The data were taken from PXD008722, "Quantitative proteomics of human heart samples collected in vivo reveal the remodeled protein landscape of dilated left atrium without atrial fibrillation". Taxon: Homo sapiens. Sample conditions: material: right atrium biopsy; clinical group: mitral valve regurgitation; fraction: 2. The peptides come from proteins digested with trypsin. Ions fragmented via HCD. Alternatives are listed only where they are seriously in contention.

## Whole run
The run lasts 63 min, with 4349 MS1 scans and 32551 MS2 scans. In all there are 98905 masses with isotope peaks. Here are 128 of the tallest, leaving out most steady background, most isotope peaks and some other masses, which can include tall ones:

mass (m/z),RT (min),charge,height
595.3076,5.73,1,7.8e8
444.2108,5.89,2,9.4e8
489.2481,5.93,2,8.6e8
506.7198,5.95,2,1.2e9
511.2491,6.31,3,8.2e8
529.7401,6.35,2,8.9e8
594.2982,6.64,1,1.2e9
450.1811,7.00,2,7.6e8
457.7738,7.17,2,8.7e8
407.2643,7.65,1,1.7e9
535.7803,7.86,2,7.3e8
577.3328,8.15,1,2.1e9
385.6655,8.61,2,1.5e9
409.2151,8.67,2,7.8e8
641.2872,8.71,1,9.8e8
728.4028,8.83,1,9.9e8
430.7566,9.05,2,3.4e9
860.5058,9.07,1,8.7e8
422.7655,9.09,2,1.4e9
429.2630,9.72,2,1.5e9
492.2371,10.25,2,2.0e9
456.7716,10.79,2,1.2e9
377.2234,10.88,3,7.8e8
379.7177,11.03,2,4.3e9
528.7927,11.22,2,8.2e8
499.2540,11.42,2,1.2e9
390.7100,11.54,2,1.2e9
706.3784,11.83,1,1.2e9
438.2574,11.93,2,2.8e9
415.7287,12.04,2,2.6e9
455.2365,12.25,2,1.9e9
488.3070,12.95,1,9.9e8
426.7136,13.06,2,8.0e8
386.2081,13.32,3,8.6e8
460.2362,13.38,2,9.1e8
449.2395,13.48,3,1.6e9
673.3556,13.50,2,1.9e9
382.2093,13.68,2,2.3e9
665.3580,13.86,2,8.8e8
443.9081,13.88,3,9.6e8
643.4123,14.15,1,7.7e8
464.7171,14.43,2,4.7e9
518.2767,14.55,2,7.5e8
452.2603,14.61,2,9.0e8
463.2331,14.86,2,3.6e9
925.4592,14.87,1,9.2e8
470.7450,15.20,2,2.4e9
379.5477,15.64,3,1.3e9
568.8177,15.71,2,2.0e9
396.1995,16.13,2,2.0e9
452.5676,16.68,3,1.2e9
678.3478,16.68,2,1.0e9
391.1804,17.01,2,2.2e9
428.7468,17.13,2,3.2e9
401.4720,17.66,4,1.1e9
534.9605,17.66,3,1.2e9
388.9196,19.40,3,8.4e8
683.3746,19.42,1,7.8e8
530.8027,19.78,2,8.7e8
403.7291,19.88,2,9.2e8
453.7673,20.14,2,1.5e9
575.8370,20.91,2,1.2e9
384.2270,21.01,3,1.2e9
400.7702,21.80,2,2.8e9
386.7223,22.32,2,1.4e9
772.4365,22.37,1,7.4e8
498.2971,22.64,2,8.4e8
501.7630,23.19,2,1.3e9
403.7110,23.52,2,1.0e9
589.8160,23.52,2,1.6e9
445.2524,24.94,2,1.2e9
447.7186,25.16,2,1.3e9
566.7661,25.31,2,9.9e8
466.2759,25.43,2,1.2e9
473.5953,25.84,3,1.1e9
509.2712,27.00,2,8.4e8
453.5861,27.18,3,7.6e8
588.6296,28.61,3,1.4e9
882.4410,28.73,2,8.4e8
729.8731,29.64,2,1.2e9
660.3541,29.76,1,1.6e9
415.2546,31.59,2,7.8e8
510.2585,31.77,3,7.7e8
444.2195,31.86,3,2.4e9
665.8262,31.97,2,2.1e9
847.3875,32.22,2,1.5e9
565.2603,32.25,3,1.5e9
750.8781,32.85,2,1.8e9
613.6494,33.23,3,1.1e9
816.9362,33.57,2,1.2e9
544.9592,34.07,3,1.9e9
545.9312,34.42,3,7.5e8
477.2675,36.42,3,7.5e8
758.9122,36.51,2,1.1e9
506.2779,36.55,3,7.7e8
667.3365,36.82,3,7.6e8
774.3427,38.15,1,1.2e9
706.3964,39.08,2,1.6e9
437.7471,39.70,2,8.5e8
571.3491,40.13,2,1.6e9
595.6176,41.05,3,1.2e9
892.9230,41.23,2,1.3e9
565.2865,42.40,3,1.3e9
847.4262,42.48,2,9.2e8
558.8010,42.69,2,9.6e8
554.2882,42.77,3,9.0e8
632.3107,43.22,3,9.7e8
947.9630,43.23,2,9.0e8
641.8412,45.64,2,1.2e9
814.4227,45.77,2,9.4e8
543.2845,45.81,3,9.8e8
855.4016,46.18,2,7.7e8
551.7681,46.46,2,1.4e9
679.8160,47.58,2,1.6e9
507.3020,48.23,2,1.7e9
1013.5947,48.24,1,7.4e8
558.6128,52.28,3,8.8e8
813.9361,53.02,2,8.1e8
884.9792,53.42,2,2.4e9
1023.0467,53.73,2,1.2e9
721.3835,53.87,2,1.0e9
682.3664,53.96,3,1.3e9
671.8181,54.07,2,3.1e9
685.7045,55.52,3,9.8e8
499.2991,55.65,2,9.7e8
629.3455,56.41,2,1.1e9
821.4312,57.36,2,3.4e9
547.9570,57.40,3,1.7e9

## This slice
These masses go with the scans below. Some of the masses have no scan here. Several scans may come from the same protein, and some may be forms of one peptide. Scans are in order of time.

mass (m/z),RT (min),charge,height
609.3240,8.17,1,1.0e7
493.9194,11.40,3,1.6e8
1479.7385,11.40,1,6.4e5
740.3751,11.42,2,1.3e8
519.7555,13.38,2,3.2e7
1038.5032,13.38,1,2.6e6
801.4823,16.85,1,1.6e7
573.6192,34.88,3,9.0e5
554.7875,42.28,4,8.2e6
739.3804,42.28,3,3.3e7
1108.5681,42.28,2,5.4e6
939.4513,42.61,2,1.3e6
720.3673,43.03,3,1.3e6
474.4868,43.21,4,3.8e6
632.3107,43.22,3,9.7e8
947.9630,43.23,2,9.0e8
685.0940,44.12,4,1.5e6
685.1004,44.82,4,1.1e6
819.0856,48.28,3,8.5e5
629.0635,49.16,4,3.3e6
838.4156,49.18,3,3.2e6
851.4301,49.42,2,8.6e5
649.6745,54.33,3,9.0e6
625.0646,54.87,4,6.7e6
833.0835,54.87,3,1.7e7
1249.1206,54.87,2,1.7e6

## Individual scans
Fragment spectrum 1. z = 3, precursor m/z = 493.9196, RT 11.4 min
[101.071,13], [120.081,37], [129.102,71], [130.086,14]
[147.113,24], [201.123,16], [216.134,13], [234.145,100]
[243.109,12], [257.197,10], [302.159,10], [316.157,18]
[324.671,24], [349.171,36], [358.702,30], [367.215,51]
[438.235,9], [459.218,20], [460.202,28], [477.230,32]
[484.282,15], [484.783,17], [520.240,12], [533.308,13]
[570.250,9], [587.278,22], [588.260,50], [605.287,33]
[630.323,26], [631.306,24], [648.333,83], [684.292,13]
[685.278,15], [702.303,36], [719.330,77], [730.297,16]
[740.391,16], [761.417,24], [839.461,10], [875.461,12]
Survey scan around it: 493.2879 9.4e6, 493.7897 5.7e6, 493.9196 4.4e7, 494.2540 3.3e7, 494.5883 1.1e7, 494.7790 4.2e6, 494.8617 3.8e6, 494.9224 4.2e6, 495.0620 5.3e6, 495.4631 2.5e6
Peptide: KKEFDINQQN[Deamidated]SK 0.99
Source protein: Myosin-6 (MYH6, P13533)
Fragment matches:
101.071 Q immonium
120.081 F immonium
129.102 b2++
130.086 y1-NH3+
147.113 y1+
216.134 y2-H2O+
234.145 y2+
243.109 internal NQ
257.197 b2+
316.157 b5-NH3++
324.671 b5++
349.171 y3+
438.235 b7++
459.218 y4-H2O+
460.202 y4-NH3+
477.230 y4+
520.240 internal KEFD
533.308 b4+
587.278 y5-H2O+
588.260 y5-NH3+
605.287 y5+
630.323 b5-H2O+
631.306 b5-NH3+
648.333 b5+
702.303 y6-NH3+
719.330 y6+
761.417 b6+
875.461 b7+

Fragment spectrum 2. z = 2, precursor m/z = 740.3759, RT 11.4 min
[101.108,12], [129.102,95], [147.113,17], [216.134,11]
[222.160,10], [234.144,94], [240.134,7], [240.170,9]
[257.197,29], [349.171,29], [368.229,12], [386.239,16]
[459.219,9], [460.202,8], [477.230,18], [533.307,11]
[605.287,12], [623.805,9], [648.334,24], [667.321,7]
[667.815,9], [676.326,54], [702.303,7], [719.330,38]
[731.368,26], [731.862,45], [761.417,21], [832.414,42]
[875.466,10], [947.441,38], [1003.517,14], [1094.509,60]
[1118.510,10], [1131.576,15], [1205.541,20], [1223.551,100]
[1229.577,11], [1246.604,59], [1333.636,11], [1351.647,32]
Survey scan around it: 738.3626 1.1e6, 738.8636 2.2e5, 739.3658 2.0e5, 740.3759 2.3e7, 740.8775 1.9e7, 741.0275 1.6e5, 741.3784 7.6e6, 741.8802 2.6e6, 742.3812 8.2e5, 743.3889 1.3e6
The same neutral mass as scan 1, at another charge and at about the same time. Recurring here: that scan's b6+, b7+, y1+, y2+, y3+, y4+, y5+ and y6+.
Peptide: KKEFDINQQN[Deamidated]SK 0.99
Source protein: Myosin-6 (MYH6, P13533)
Fragment matches:
101.108 a1+
129.102 y1-H2O+
147.113 y1+
216.134 y2-H2O+
234.144 y2+
240.170 b2-NH3+
257.197 b2+
349.171 y3+
368.229 b3-H2O+
386.239 b3+
459.219 y4-H2O+
460.202 y4-NH3+
477.230 y4+
533.307 b4+
605.287 y5+
623.805 b10++
648.334 b5+
667.321 b11++
667.815 y11-NH3++
676.326 y11++
702.303 y6-NH3+
719.330 y6+
731.368 prec-H2O++
731.862 prec-NH3++
761.417 b6+
832.414 y7+
875.466 b7+
947.441 y8+
1003.517 b8+
1094.509 y9+
1131.576 b9+
1205.541 y10-H2O+
1223.551 y10+
1229.577 b10-NH3+
1246.604 b10+
1333.636 b11+
1351.647 y11+

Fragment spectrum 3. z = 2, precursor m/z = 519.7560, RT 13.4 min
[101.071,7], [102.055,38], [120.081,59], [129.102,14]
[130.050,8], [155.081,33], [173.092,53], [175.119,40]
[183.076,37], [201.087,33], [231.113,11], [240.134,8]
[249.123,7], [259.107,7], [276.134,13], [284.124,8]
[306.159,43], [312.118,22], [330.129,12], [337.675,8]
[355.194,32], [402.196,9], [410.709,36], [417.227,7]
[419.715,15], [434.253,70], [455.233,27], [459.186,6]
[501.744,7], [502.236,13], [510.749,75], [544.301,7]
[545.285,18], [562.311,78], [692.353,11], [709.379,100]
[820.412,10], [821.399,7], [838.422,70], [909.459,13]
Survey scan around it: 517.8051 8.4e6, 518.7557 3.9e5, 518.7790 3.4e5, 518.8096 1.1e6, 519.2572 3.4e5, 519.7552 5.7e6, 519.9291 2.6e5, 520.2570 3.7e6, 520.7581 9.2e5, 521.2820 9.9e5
Peptide: EAEFQKMR 0.99
Source protein: Myosin-6 (MYH6, P13533) (or a close relative)
Fragment matches:
101.071 Q immonium
102.055 a1+
120.081 F immonium
173.092 a2+
175.119 y1+
183.076 b2-H2O+
201.087 b2+
276.134 internal FQ
306.159 y2+
312.118 b3-H2O+
330.129 b3+
355.194 y5++
410.709 y6-H2O++
417.227 y3-NH3+
419.715 y6++
434.253 y3+
455.233 y7++
459.186 b4-H2O+
510.749 prec-H2O++
544.301 y4-H2O+
545.285 y4-NH3+
562.311 y4+
692.353 y5-NH3+
709.379 y5+
820.412 y6-H2O+
821.399 y6-NH3+
838.422 y6+
909.459 y7+

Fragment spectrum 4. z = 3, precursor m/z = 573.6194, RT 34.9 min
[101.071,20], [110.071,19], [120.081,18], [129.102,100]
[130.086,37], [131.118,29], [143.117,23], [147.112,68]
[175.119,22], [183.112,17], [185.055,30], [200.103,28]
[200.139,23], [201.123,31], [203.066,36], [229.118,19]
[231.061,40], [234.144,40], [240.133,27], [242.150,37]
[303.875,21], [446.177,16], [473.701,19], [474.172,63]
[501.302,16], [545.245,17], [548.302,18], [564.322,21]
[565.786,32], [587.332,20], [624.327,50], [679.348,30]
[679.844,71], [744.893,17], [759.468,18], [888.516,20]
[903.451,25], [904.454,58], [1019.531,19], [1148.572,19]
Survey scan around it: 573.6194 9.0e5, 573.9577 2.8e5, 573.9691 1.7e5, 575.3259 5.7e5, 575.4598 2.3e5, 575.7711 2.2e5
Peptide: DDLQVEEDKVNSLSK 0.99
Source protein: Myosin-6 (MYH6, P13533)
Fragment matches:
101.071 Q immonium
129.102 y1-H2O+
130.086 y1-NH3+
147.112 y1+
203.066 a2+
231.061 b2+
234.144 y2+
548.302 y5+
565.786 y10-H2O++
624.327 y11++
679.348 y12-H2O++
679.844 y12-NH3++
744.893 y13++
1019.531 y9+
1148.572 y10+

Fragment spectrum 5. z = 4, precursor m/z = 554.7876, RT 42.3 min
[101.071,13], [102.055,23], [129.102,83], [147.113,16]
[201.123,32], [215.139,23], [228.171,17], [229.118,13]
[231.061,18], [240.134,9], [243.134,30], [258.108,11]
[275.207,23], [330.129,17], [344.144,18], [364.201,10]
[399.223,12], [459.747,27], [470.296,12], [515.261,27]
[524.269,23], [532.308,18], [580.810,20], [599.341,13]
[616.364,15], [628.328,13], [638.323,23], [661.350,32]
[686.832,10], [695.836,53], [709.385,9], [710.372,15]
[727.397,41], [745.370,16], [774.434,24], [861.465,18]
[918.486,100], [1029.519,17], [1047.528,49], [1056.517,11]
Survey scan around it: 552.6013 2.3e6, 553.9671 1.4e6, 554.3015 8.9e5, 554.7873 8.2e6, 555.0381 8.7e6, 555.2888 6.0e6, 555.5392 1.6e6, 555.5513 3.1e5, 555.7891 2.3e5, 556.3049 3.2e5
Peptide: VKLEQ[Deamidated]QVDDLEGSLEQEKK 0.85; alternatively VKLEQQ[Deamidated]VDDLEGSLEQEKK 0.10
Source protein: Myosin-6 (MYH6, P13533) (or a close relative)
Fragment matches for the first candidate:
101.071 Q immonium
102.055 E immonium
129.102 y1-H2O+
147.113 y1+
201.123 internal SL
215.139 internal LE-CO
228.171 b2+
229.118 internal DL
231.061 internal DD
243.134 internal LE
258.108 internal Q[Deamidated]Q
275.207 y2+
330.129 internal VDD
344.144 internal DDL
364.201 b6++
459.747 y8++
470.296 b4+
515.261 y9-H2O++
524.269 y9++
532.308 y4+
580.810 y10++
599.341 b5+
638.323 y11++
661.350 y5+
686.832 y12-H2O++
695.836 y12++
709.385 b6-H2O+
710.372 b6-NH3+
727.397 b6+
745.370 y13++
774.434 y6+
861.465 y7+
918.486 y8+
1029.519 y9-H2O+
1047.528 y9+
1056.517 b9+

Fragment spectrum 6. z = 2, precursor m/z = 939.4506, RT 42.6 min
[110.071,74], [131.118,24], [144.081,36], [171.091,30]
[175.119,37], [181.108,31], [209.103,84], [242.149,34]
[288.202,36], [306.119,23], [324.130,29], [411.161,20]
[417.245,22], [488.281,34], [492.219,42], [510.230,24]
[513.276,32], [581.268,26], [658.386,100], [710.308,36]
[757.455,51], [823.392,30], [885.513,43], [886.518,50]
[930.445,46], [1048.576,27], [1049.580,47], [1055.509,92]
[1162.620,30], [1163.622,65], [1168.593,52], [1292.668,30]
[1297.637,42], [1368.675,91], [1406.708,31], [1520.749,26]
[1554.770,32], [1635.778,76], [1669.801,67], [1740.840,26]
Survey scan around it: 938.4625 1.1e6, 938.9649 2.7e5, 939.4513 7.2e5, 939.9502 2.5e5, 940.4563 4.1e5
Peptide: HADSVAELGEQIDN[Ammonia-loss]LQR 0.50; alternatively HADSVAELGEQIDNLQ[Ammonia-loss]R 0.20
Source protein: Myosin-6 (MYH6, P13533) (or a close relative), if the peptide is right
Fragment matches for the first candidate:
110.071 H immonium
175.119 y1+
181.108 a2+
209.103 b2+
242.149 internal QI
306.119 b3-H2O+
324.130 b3+
411.161 b4+
492.219 b5-H2O+
510.230 b5+
513.276 y4+
581.268 b6+
710.308 b7+
823.392 b8+
930.445 prec-H2O++
1055.509 y9+
1168.593 y10+
1297.637 y11+
1368.675 y12+
1554.770 y14+
1669.801 y15+
1740.840 y16+

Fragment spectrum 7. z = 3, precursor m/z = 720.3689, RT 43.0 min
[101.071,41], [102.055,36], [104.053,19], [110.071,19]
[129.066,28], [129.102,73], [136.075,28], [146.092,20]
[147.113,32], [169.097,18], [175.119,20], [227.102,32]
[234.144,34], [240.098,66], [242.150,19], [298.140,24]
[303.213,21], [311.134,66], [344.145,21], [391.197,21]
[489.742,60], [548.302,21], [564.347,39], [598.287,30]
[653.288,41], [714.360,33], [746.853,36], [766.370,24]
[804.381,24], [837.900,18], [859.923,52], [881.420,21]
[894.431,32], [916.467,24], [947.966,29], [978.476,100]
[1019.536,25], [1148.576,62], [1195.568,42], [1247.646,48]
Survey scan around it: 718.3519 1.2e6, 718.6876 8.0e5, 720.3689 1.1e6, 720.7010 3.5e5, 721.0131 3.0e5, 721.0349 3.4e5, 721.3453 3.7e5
Against scan 4, this peptide measures about 440.25 Da heavier. Recurring here: scan 4's y1+, y2+, y5+, y9+ and y10+.
Peptide: QQALDDLQVEEDKVNSLSK 0.90
Source protein: Myosin-6 (MYH6, P13533)
Fragment matches:
101.071 a1+
102.055 E immonium
129.102 y1-H2O+
147.113 y1+
234.144 y2+
240.098 b2-NH3+
242.150 internal LQ
311.134 b3-NH3+
344.145 internal LDD
548.302 y5+
653.288 b6-H2O+
714.360 prec-H2O+++
766.370 b7-H2O+
859.923 y15++
894.431 b8-H2O+
916.467 y16++
1019.536 y9+
1148.576 y10+
1247.646 y11+

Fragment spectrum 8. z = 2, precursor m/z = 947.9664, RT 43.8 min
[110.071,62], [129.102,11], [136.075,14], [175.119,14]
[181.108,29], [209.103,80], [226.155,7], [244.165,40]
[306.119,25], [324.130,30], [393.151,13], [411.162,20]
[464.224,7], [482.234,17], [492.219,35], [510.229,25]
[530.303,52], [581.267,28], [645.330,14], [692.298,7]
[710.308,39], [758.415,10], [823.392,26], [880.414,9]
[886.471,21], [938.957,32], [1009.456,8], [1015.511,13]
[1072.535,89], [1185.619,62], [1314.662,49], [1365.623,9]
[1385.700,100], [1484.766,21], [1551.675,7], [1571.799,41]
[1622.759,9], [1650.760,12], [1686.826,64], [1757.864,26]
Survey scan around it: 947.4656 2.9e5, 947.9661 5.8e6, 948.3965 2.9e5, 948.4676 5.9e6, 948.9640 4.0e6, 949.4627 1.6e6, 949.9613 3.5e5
Peptide: HADSVAELGEQIDNLQR 0.99
Source protein: Myosin-6 (MYH6, P13533) (or a close relative)
Fragment matches:
110.071 H immonium
175.119 y1+
181.108 a2+
209.103 b2+
306.119 b3-H2O+
324.130 b3+
393.151 b4-H2O+
411.162 b4+
482.234 a5+
492.219 b5-H2O+
510.229 b5+
530.303 y4+
581.267 b6+
645.330 y5+
692.298 b7-H2O+
710.308 b7+
758.415 y6+
823.392 b8+
880.414 b9+
886.471 y7+
938.957 prec-H2O++
1009.456 b10+
1015.511 y8+
1072.535 y9+
1185.619 y10+
1314.662 y11+
1365.623 b13+
1385.700 y12+
1484.766 y13+
1571.799 y14+
1686.826 y15+
1757.864 y16+

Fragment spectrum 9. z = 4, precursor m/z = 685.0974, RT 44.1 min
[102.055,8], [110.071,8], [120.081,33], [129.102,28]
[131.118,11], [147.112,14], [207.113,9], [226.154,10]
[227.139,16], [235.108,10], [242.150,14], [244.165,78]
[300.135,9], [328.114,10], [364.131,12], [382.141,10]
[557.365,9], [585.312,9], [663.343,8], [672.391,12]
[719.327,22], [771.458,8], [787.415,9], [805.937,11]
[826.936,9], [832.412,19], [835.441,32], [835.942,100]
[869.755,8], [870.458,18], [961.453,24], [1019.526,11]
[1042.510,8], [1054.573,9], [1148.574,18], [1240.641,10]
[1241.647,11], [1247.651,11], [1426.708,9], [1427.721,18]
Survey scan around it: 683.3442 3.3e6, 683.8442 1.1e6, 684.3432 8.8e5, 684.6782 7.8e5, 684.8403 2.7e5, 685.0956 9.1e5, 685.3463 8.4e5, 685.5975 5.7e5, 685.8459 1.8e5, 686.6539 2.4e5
Relative to scan 7, this peptide measures about 578.28 Da heavier. Recurring here: scan 7's y1+, y10+ and y11+.
Peptide: LQEAHQQALDDLQVEEDKVNSLSK 0.60
Source protein: Myosin-6 (MYH6, P13533), if the peptide is right
Fragment matches:
102.055 E immonium
110.071 H immonium
129.102 y1-H2O+
147.112 y1+
242.150 b2+
1019.526 b9+
1148.574 y10+
1247.651 y11+

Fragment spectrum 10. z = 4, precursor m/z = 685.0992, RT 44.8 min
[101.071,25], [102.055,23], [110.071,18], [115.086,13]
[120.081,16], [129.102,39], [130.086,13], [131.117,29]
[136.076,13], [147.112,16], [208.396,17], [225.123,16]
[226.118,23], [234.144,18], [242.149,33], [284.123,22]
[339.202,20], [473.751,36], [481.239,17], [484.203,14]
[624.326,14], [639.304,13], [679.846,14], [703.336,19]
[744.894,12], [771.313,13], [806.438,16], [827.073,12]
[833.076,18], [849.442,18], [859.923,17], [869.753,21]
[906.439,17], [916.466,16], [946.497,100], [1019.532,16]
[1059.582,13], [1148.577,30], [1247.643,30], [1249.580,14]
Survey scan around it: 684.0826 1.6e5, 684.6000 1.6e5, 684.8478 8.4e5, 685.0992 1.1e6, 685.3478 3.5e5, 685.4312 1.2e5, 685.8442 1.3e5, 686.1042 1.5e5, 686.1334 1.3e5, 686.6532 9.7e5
Relative to scan 7, this peptide measures about 578.28 Da heavier. Recurring here: scan 7's y1+, y2+, y10+, y11+ and y16++.
Peptide: LQEAHQQALDDLQVEEDKVNSLSK 0.90
Source protein: Myosin-6 (MYH6, P13533)
Fragment matches:
101.071 Q immonium
102.055 E immonium
110.071 H immonium
129.102 y1-H2O+
130.086 y1-NH3+
147.112 y1+
225.123 b2-NH3+
234.144 y2+
242.149 b2+
624.326 y11++
679.846 y12-NH3++
744.894 y13++
859.923 b15++
906.439 b8+
916.466 y16++
1019.532 b9+
1148.577 y10+
1247.643 y11+
1249.580 b11+

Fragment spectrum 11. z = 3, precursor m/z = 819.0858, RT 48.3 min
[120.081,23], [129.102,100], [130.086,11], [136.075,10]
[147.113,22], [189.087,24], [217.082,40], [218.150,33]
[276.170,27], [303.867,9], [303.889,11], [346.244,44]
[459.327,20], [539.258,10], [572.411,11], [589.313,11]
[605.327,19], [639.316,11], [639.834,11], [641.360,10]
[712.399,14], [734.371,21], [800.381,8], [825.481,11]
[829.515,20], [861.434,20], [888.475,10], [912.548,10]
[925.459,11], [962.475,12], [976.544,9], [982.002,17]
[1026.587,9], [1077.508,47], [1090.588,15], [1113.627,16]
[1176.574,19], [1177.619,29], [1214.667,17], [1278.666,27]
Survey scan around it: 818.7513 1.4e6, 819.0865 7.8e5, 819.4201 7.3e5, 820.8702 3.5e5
Peptide: SEFKLELDDVTSNM[Oxidation]EQIIKAK via the M+1 peak 0.99
Source protein: Myosin-6 (MYH6, P13533) (or a close relative)
Fragment matches:
120.081 F immonium
129.102 y1-H2O+
130.086 y1-NH3+
147.113 y1+
189.087 a2+
217.082 b2+
218.150 y2+
276.170 internal FK
346.244 y3+
459.327 y4+
539.258 b9++
572.411 y5+
589.313 y10++
605.327 b5+
639.316 b11++
639.834 y11++
734.371 b6+
829.515 y7+
912.548 y8-CH4SO+
925.459 y16++
962.475 b8+
976.544 y8+
982.002 y17++
1026.587 y9-CH4SO+
1077.508 b9+
1090.588 y9+
1113.627 y10-CH4SO+
1176.574 b10+
1177.619 y10+
1214.667 y11-CH4SO+
1278.666 y11+

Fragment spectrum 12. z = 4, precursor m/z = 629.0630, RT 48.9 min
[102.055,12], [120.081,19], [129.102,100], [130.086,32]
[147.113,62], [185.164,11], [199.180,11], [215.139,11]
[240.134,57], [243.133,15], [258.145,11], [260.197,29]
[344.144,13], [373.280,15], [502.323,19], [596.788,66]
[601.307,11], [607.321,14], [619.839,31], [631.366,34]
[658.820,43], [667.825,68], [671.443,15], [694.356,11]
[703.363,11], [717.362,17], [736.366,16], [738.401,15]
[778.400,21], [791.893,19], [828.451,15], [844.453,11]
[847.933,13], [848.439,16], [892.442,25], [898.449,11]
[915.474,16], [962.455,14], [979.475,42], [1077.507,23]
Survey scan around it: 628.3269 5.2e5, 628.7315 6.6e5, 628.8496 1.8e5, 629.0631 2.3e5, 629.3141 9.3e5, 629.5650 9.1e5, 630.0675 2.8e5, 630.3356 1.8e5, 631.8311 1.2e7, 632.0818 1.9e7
Peptide: EKSEFKLELDDVTSNM[Oxidation]EQ[Deamidated]IIK 0.98
Source protein: Myosin-6 (MYH6, P13533) (or a close relative)
Fragment matches:
102.055 a1+
120.081 F immonium
129.102 y1-H2O+
130.086 y1-NH3+
147.113 y1+
215.139 internal LE-CO
240.134 b2-H2O+
243.133 internal LE
258.145 b2+
260.197 y2+
344.144 internal LDD
373.280 y3+
502.323 y4+
601.307 b10-H2O++
631.366 y5+
658.820 b11-H2O++
667.825 b11++
717.362 b12++
778.400 y6+
844.453 b7-H2O+
892.442 y7+
915.474 y8-CH4SO+
962.455 y8-NH3+
979.475 y8+

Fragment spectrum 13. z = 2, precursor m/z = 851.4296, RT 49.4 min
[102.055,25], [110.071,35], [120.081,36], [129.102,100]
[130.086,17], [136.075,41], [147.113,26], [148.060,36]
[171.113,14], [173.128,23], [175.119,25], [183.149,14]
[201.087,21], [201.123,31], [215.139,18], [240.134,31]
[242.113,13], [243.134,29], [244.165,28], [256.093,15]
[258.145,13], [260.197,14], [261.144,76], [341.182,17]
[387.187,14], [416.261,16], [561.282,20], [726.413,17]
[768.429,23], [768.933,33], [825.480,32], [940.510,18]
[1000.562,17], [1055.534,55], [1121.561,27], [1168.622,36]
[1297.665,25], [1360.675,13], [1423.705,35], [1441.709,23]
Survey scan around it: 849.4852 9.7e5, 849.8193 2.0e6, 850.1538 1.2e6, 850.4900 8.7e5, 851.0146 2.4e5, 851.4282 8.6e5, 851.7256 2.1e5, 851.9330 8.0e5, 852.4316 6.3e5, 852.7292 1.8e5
Peptide: VKLEQQVDDLEGSLE 0.98
Source protein: Myosin-6 (MYH6, P13533) (or a close relative)
Fragment matches:
102.055 E immonium
148.060 y1+
240.134 internal GSL-H2O
243.134 y2-H2O+
258.145 internal GSL
261.144 y2+
387.187 y4-H2O+
726.413 b6+
825.480 b7+
940.510 b8+
1055.534 b9+
1168.622 b10+
1297.665 b11+
1423.705 b13-H2O+
1441.709 b13+

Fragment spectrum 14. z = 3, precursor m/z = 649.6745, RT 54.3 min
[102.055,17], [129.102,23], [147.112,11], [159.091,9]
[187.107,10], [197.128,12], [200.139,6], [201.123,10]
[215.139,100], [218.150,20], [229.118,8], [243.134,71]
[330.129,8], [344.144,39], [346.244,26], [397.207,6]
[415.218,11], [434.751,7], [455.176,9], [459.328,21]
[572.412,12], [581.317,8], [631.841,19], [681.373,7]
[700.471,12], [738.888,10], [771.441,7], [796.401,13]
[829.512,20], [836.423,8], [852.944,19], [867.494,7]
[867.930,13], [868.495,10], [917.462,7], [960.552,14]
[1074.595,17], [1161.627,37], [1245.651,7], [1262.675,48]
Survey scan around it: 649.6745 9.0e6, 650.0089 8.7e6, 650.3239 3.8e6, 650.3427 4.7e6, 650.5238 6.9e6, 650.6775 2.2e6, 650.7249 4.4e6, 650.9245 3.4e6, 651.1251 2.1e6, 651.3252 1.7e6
Peptide: LELDDVTSNMEQIIKAK 0.99
Source protein: Myosin-6 (MYH6, P13533) (or a close relative)
Fragment matches:
102.055 E immonium
129.102 y1-H2O+
147.112 y1+
200.139 y2-H2O+
201.123 y2-NH3+
215.139 a2+
218.150 y2+
229.118 internal LD
243.134 b2+
330.129 internal DDV
344.144 internal LDD
346.244 y3+
459.328 y4+
572.412 y5+
581.317 y10++
631.841 y11++
681.373 y12++
700.471 y6+
738.888 y13++
796.401 y14++
829.512 y7+
852.944 y15++
917.462 y16++
960.552 y8+
1074.595 y9+
1161.627 y10+
1245.651 y11-NH3+
1262.675 y11+

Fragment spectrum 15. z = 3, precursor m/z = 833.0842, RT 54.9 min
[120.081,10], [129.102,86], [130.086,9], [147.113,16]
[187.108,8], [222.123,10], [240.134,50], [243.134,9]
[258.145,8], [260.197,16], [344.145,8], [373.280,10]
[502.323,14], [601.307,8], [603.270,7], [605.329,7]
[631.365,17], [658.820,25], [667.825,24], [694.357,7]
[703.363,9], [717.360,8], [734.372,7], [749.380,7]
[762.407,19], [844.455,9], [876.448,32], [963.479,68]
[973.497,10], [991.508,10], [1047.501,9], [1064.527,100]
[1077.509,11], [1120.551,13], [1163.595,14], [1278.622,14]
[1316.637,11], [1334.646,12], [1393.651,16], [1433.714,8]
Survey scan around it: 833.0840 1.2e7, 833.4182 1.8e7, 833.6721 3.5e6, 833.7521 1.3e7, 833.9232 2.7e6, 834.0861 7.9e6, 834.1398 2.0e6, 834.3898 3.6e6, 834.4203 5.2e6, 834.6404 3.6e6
Against scan 12, the neutral mass is about 15.99 Da lighter. The peaks in common include scan 12's b2+, b11++, b12++, y1+, y2+, y3+, y4+ and y5+. Shifted by that mass: scan 12's y6+ to 762.407, y7+ to 876.448, y8+ to 963.479.
Peptide: EKSEFKLELDDVTSNMEQ[Deamidated]IIK 0.99
Source protein: Myosin-6 (MYH6, P13533) (or a close relative)
Fragment matches:
120.081 F immonium
129.102 y1-H2O+
130.086 y1-NH3+
147.113 y1+
240.134 b2-H2O+
243.134 internal LE
258.145 b2+
260.197 y2+
344.145 internal LDD
373.280 y3+
502.323 y4+
601.307 b10-H2O++
603.270 b5-H2O+
631.365 y5+
658.820 b11-H2O++
667.825 b11++
717.360 b12++
749.380 b6+
762.407 y6+
844.455 b7-H2O+
876.448 y7+
963.479 y8+
973.497 b8-H2O+
991.508 b8+
1047.501 y9-NH3+
1064.527 y9+
1120.551 y19++
1163.595 y10+
1278.622 y11+
1316.637 b11-H2O+
1334.646 b11+
1393.651 y12+
1433.714 b12+

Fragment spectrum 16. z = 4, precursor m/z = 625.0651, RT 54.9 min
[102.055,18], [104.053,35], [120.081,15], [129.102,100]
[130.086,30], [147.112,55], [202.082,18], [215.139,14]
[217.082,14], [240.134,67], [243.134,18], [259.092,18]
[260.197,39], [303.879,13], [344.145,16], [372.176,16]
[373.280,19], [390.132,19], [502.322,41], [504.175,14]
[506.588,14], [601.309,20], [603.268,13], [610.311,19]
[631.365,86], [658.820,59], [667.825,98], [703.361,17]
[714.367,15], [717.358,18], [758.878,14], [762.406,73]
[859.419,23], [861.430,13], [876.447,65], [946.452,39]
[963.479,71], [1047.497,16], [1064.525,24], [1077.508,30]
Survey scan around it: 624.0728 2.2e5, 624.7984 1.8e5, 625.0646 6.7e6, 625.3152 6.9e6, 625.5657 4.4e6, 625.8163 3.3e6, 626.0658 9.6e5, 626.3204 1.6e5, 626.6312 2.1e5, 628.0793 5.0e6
The same neutral mass as scan 15, in a different charge state and at about the same time. Shared peaks include that scan's y2+, y3+, y4+, y5+, y6+, y7+, y8+ and y9+.
Peptide: EKSEFKLELDDVTSNMEQ[Deamidated]IIK 0.99
Source protein: Myosin-6 (MYH6, P13533) (or a close relative)
Fragment matches:
102.055 a1+
104.053 M immonium
120.081 F immonium
129.102 y1-H2O+
130.086 y1-NH3+
147.112 y1+
202.082 internal SN
215.139 internal LE-CO
217.082 internal SE
240.134 b2-H2O+
243.134 internal LE
259.092 internal EQ[Deamidated]
260.197 y2+
344.145 internal LDD
372.176 internal EQ[Deamidated]I
373.280 y3+
390.132 internal MEQ[Deamidated]
502.322 y4+
504.175 internal NMEQ[Deamidated]
601.309 b10-H2O++
610.311 b10++
631.365 y5+
658.820 b11-H2O++
667.825 b11++
717.358 b12++
758.878 b13-H2O++
762.406 y6+
859.419 y7-NH3+
876.447 y7+
946.452 y8-NH3+
963.479 y8+
1047.497 y9-NH3+
1064.525 y9+

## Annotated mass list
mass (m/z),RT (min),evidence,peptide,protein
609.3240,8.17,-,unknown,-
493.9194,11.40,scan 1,KKEFDINQQN[Deamidated]SK,MYH6
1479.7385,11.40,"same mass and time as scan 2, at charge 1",KKEFDINQQN[Deamidated]SK,MYH6
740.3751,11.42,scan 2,KKEFDINQQN[Deamidated]SK,MYH6
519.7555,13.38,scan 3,EAEFQKMR,MYH6 (or a close relative)
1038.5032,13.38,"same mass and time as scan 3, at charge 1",EAEFQKMR,MYH6 (or a close relative)
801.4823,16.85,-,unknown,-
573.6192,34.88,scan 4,DDLQVEEDKVNSLSK,MYH6
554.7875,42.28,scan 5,VKLEQ[Deamidated]QVDDLEGSLEQEKK (site uncertain),MYH6 (or a close relative)
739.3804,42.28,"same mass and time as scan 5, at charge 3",VKLEQ[Deamidated]QVDDLEGSLEQEKK (site uncertain),MYH6 (or a close relative)
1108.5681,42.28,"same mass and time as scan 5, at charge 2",VKLEQ[Deamidated]QVDDLEGSLEQEKK (site uncertain),MYH6 (or a close relative)
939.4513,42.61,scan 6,HADSVAELGEQIDN[Ammonia-loss]LQR (uncertain),"MYH6 (or a close relative), if the peptide is right"
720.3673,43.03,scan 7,QQALDDLQVEEDKVNSLSK,MYH6
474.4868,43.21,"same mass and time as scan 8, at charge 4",HADSVAELGEQIDNLQR,MYH6 (or a close relative)
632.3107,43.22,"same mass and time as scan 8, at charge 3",HADSVAELGEQIDNLQR,MYH6 (or a close relative)
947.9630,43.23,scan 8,HADSVAELGEQIDNLQR,MYH6 (or a close relative)
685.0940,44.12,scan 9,LQEAHQQALDDLQVEEDKVNSLSK (uncertain),"MYH6, if the peptide is right"
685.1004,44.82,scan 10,LQEAHQQALDDLQVEEDKVNSLSK,MYH6
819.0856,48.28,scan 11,SEFKLELDDVTSNM[Oxidation]EQIIKAK via the M+1 peak,MYH6 (or a close relative)
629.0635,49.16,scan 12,EKSEFKLELDDVTSNM[Oxidation]EQ[Deamidated]IIK,MYH6 (or a close relative)
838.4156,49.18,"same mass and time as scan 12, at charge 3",EKSEFKLELDDVTSNM[Oxidation]EQ[Deamidated]IIK,MYH6 (or a close relative)
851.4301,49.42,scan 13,VKLEQQVDDLEGSLE,MYH6 (or a close relative)
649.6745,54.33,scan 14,LELDDVTSNMEQIIKAK,MYH6 (or a close relative)
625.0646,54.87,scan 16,EKSEFKLELDDVTSNMEQ[Deamidated]IIK,MYH6 (or a close relative)
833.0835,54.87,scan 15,EKSEFKLELDDVTSNMEQ[Deamidated]IIK,MYH6 (or a close relative)
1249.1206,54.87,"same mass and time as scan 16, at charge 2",EKSEFKLELDDVTSNMEQ[Deamidated]IIK,MYH6 (or a close relative)

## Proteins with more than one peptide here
- Scans 1, 2, 3, 4, 5, 7, 8, 10, 11, 12, 13, 14, 15 and 16: 11 peptides of Myosin-6 (MYH6, P13533). These scans cover residues 1001-1024, 1027-1045, 1084-1095, 1170-1177, 1198-1214 and 1222-1244 of its 1939 residues. 7 of the peptides could also come from a close relative. Scans 6 and 9 may belong here too.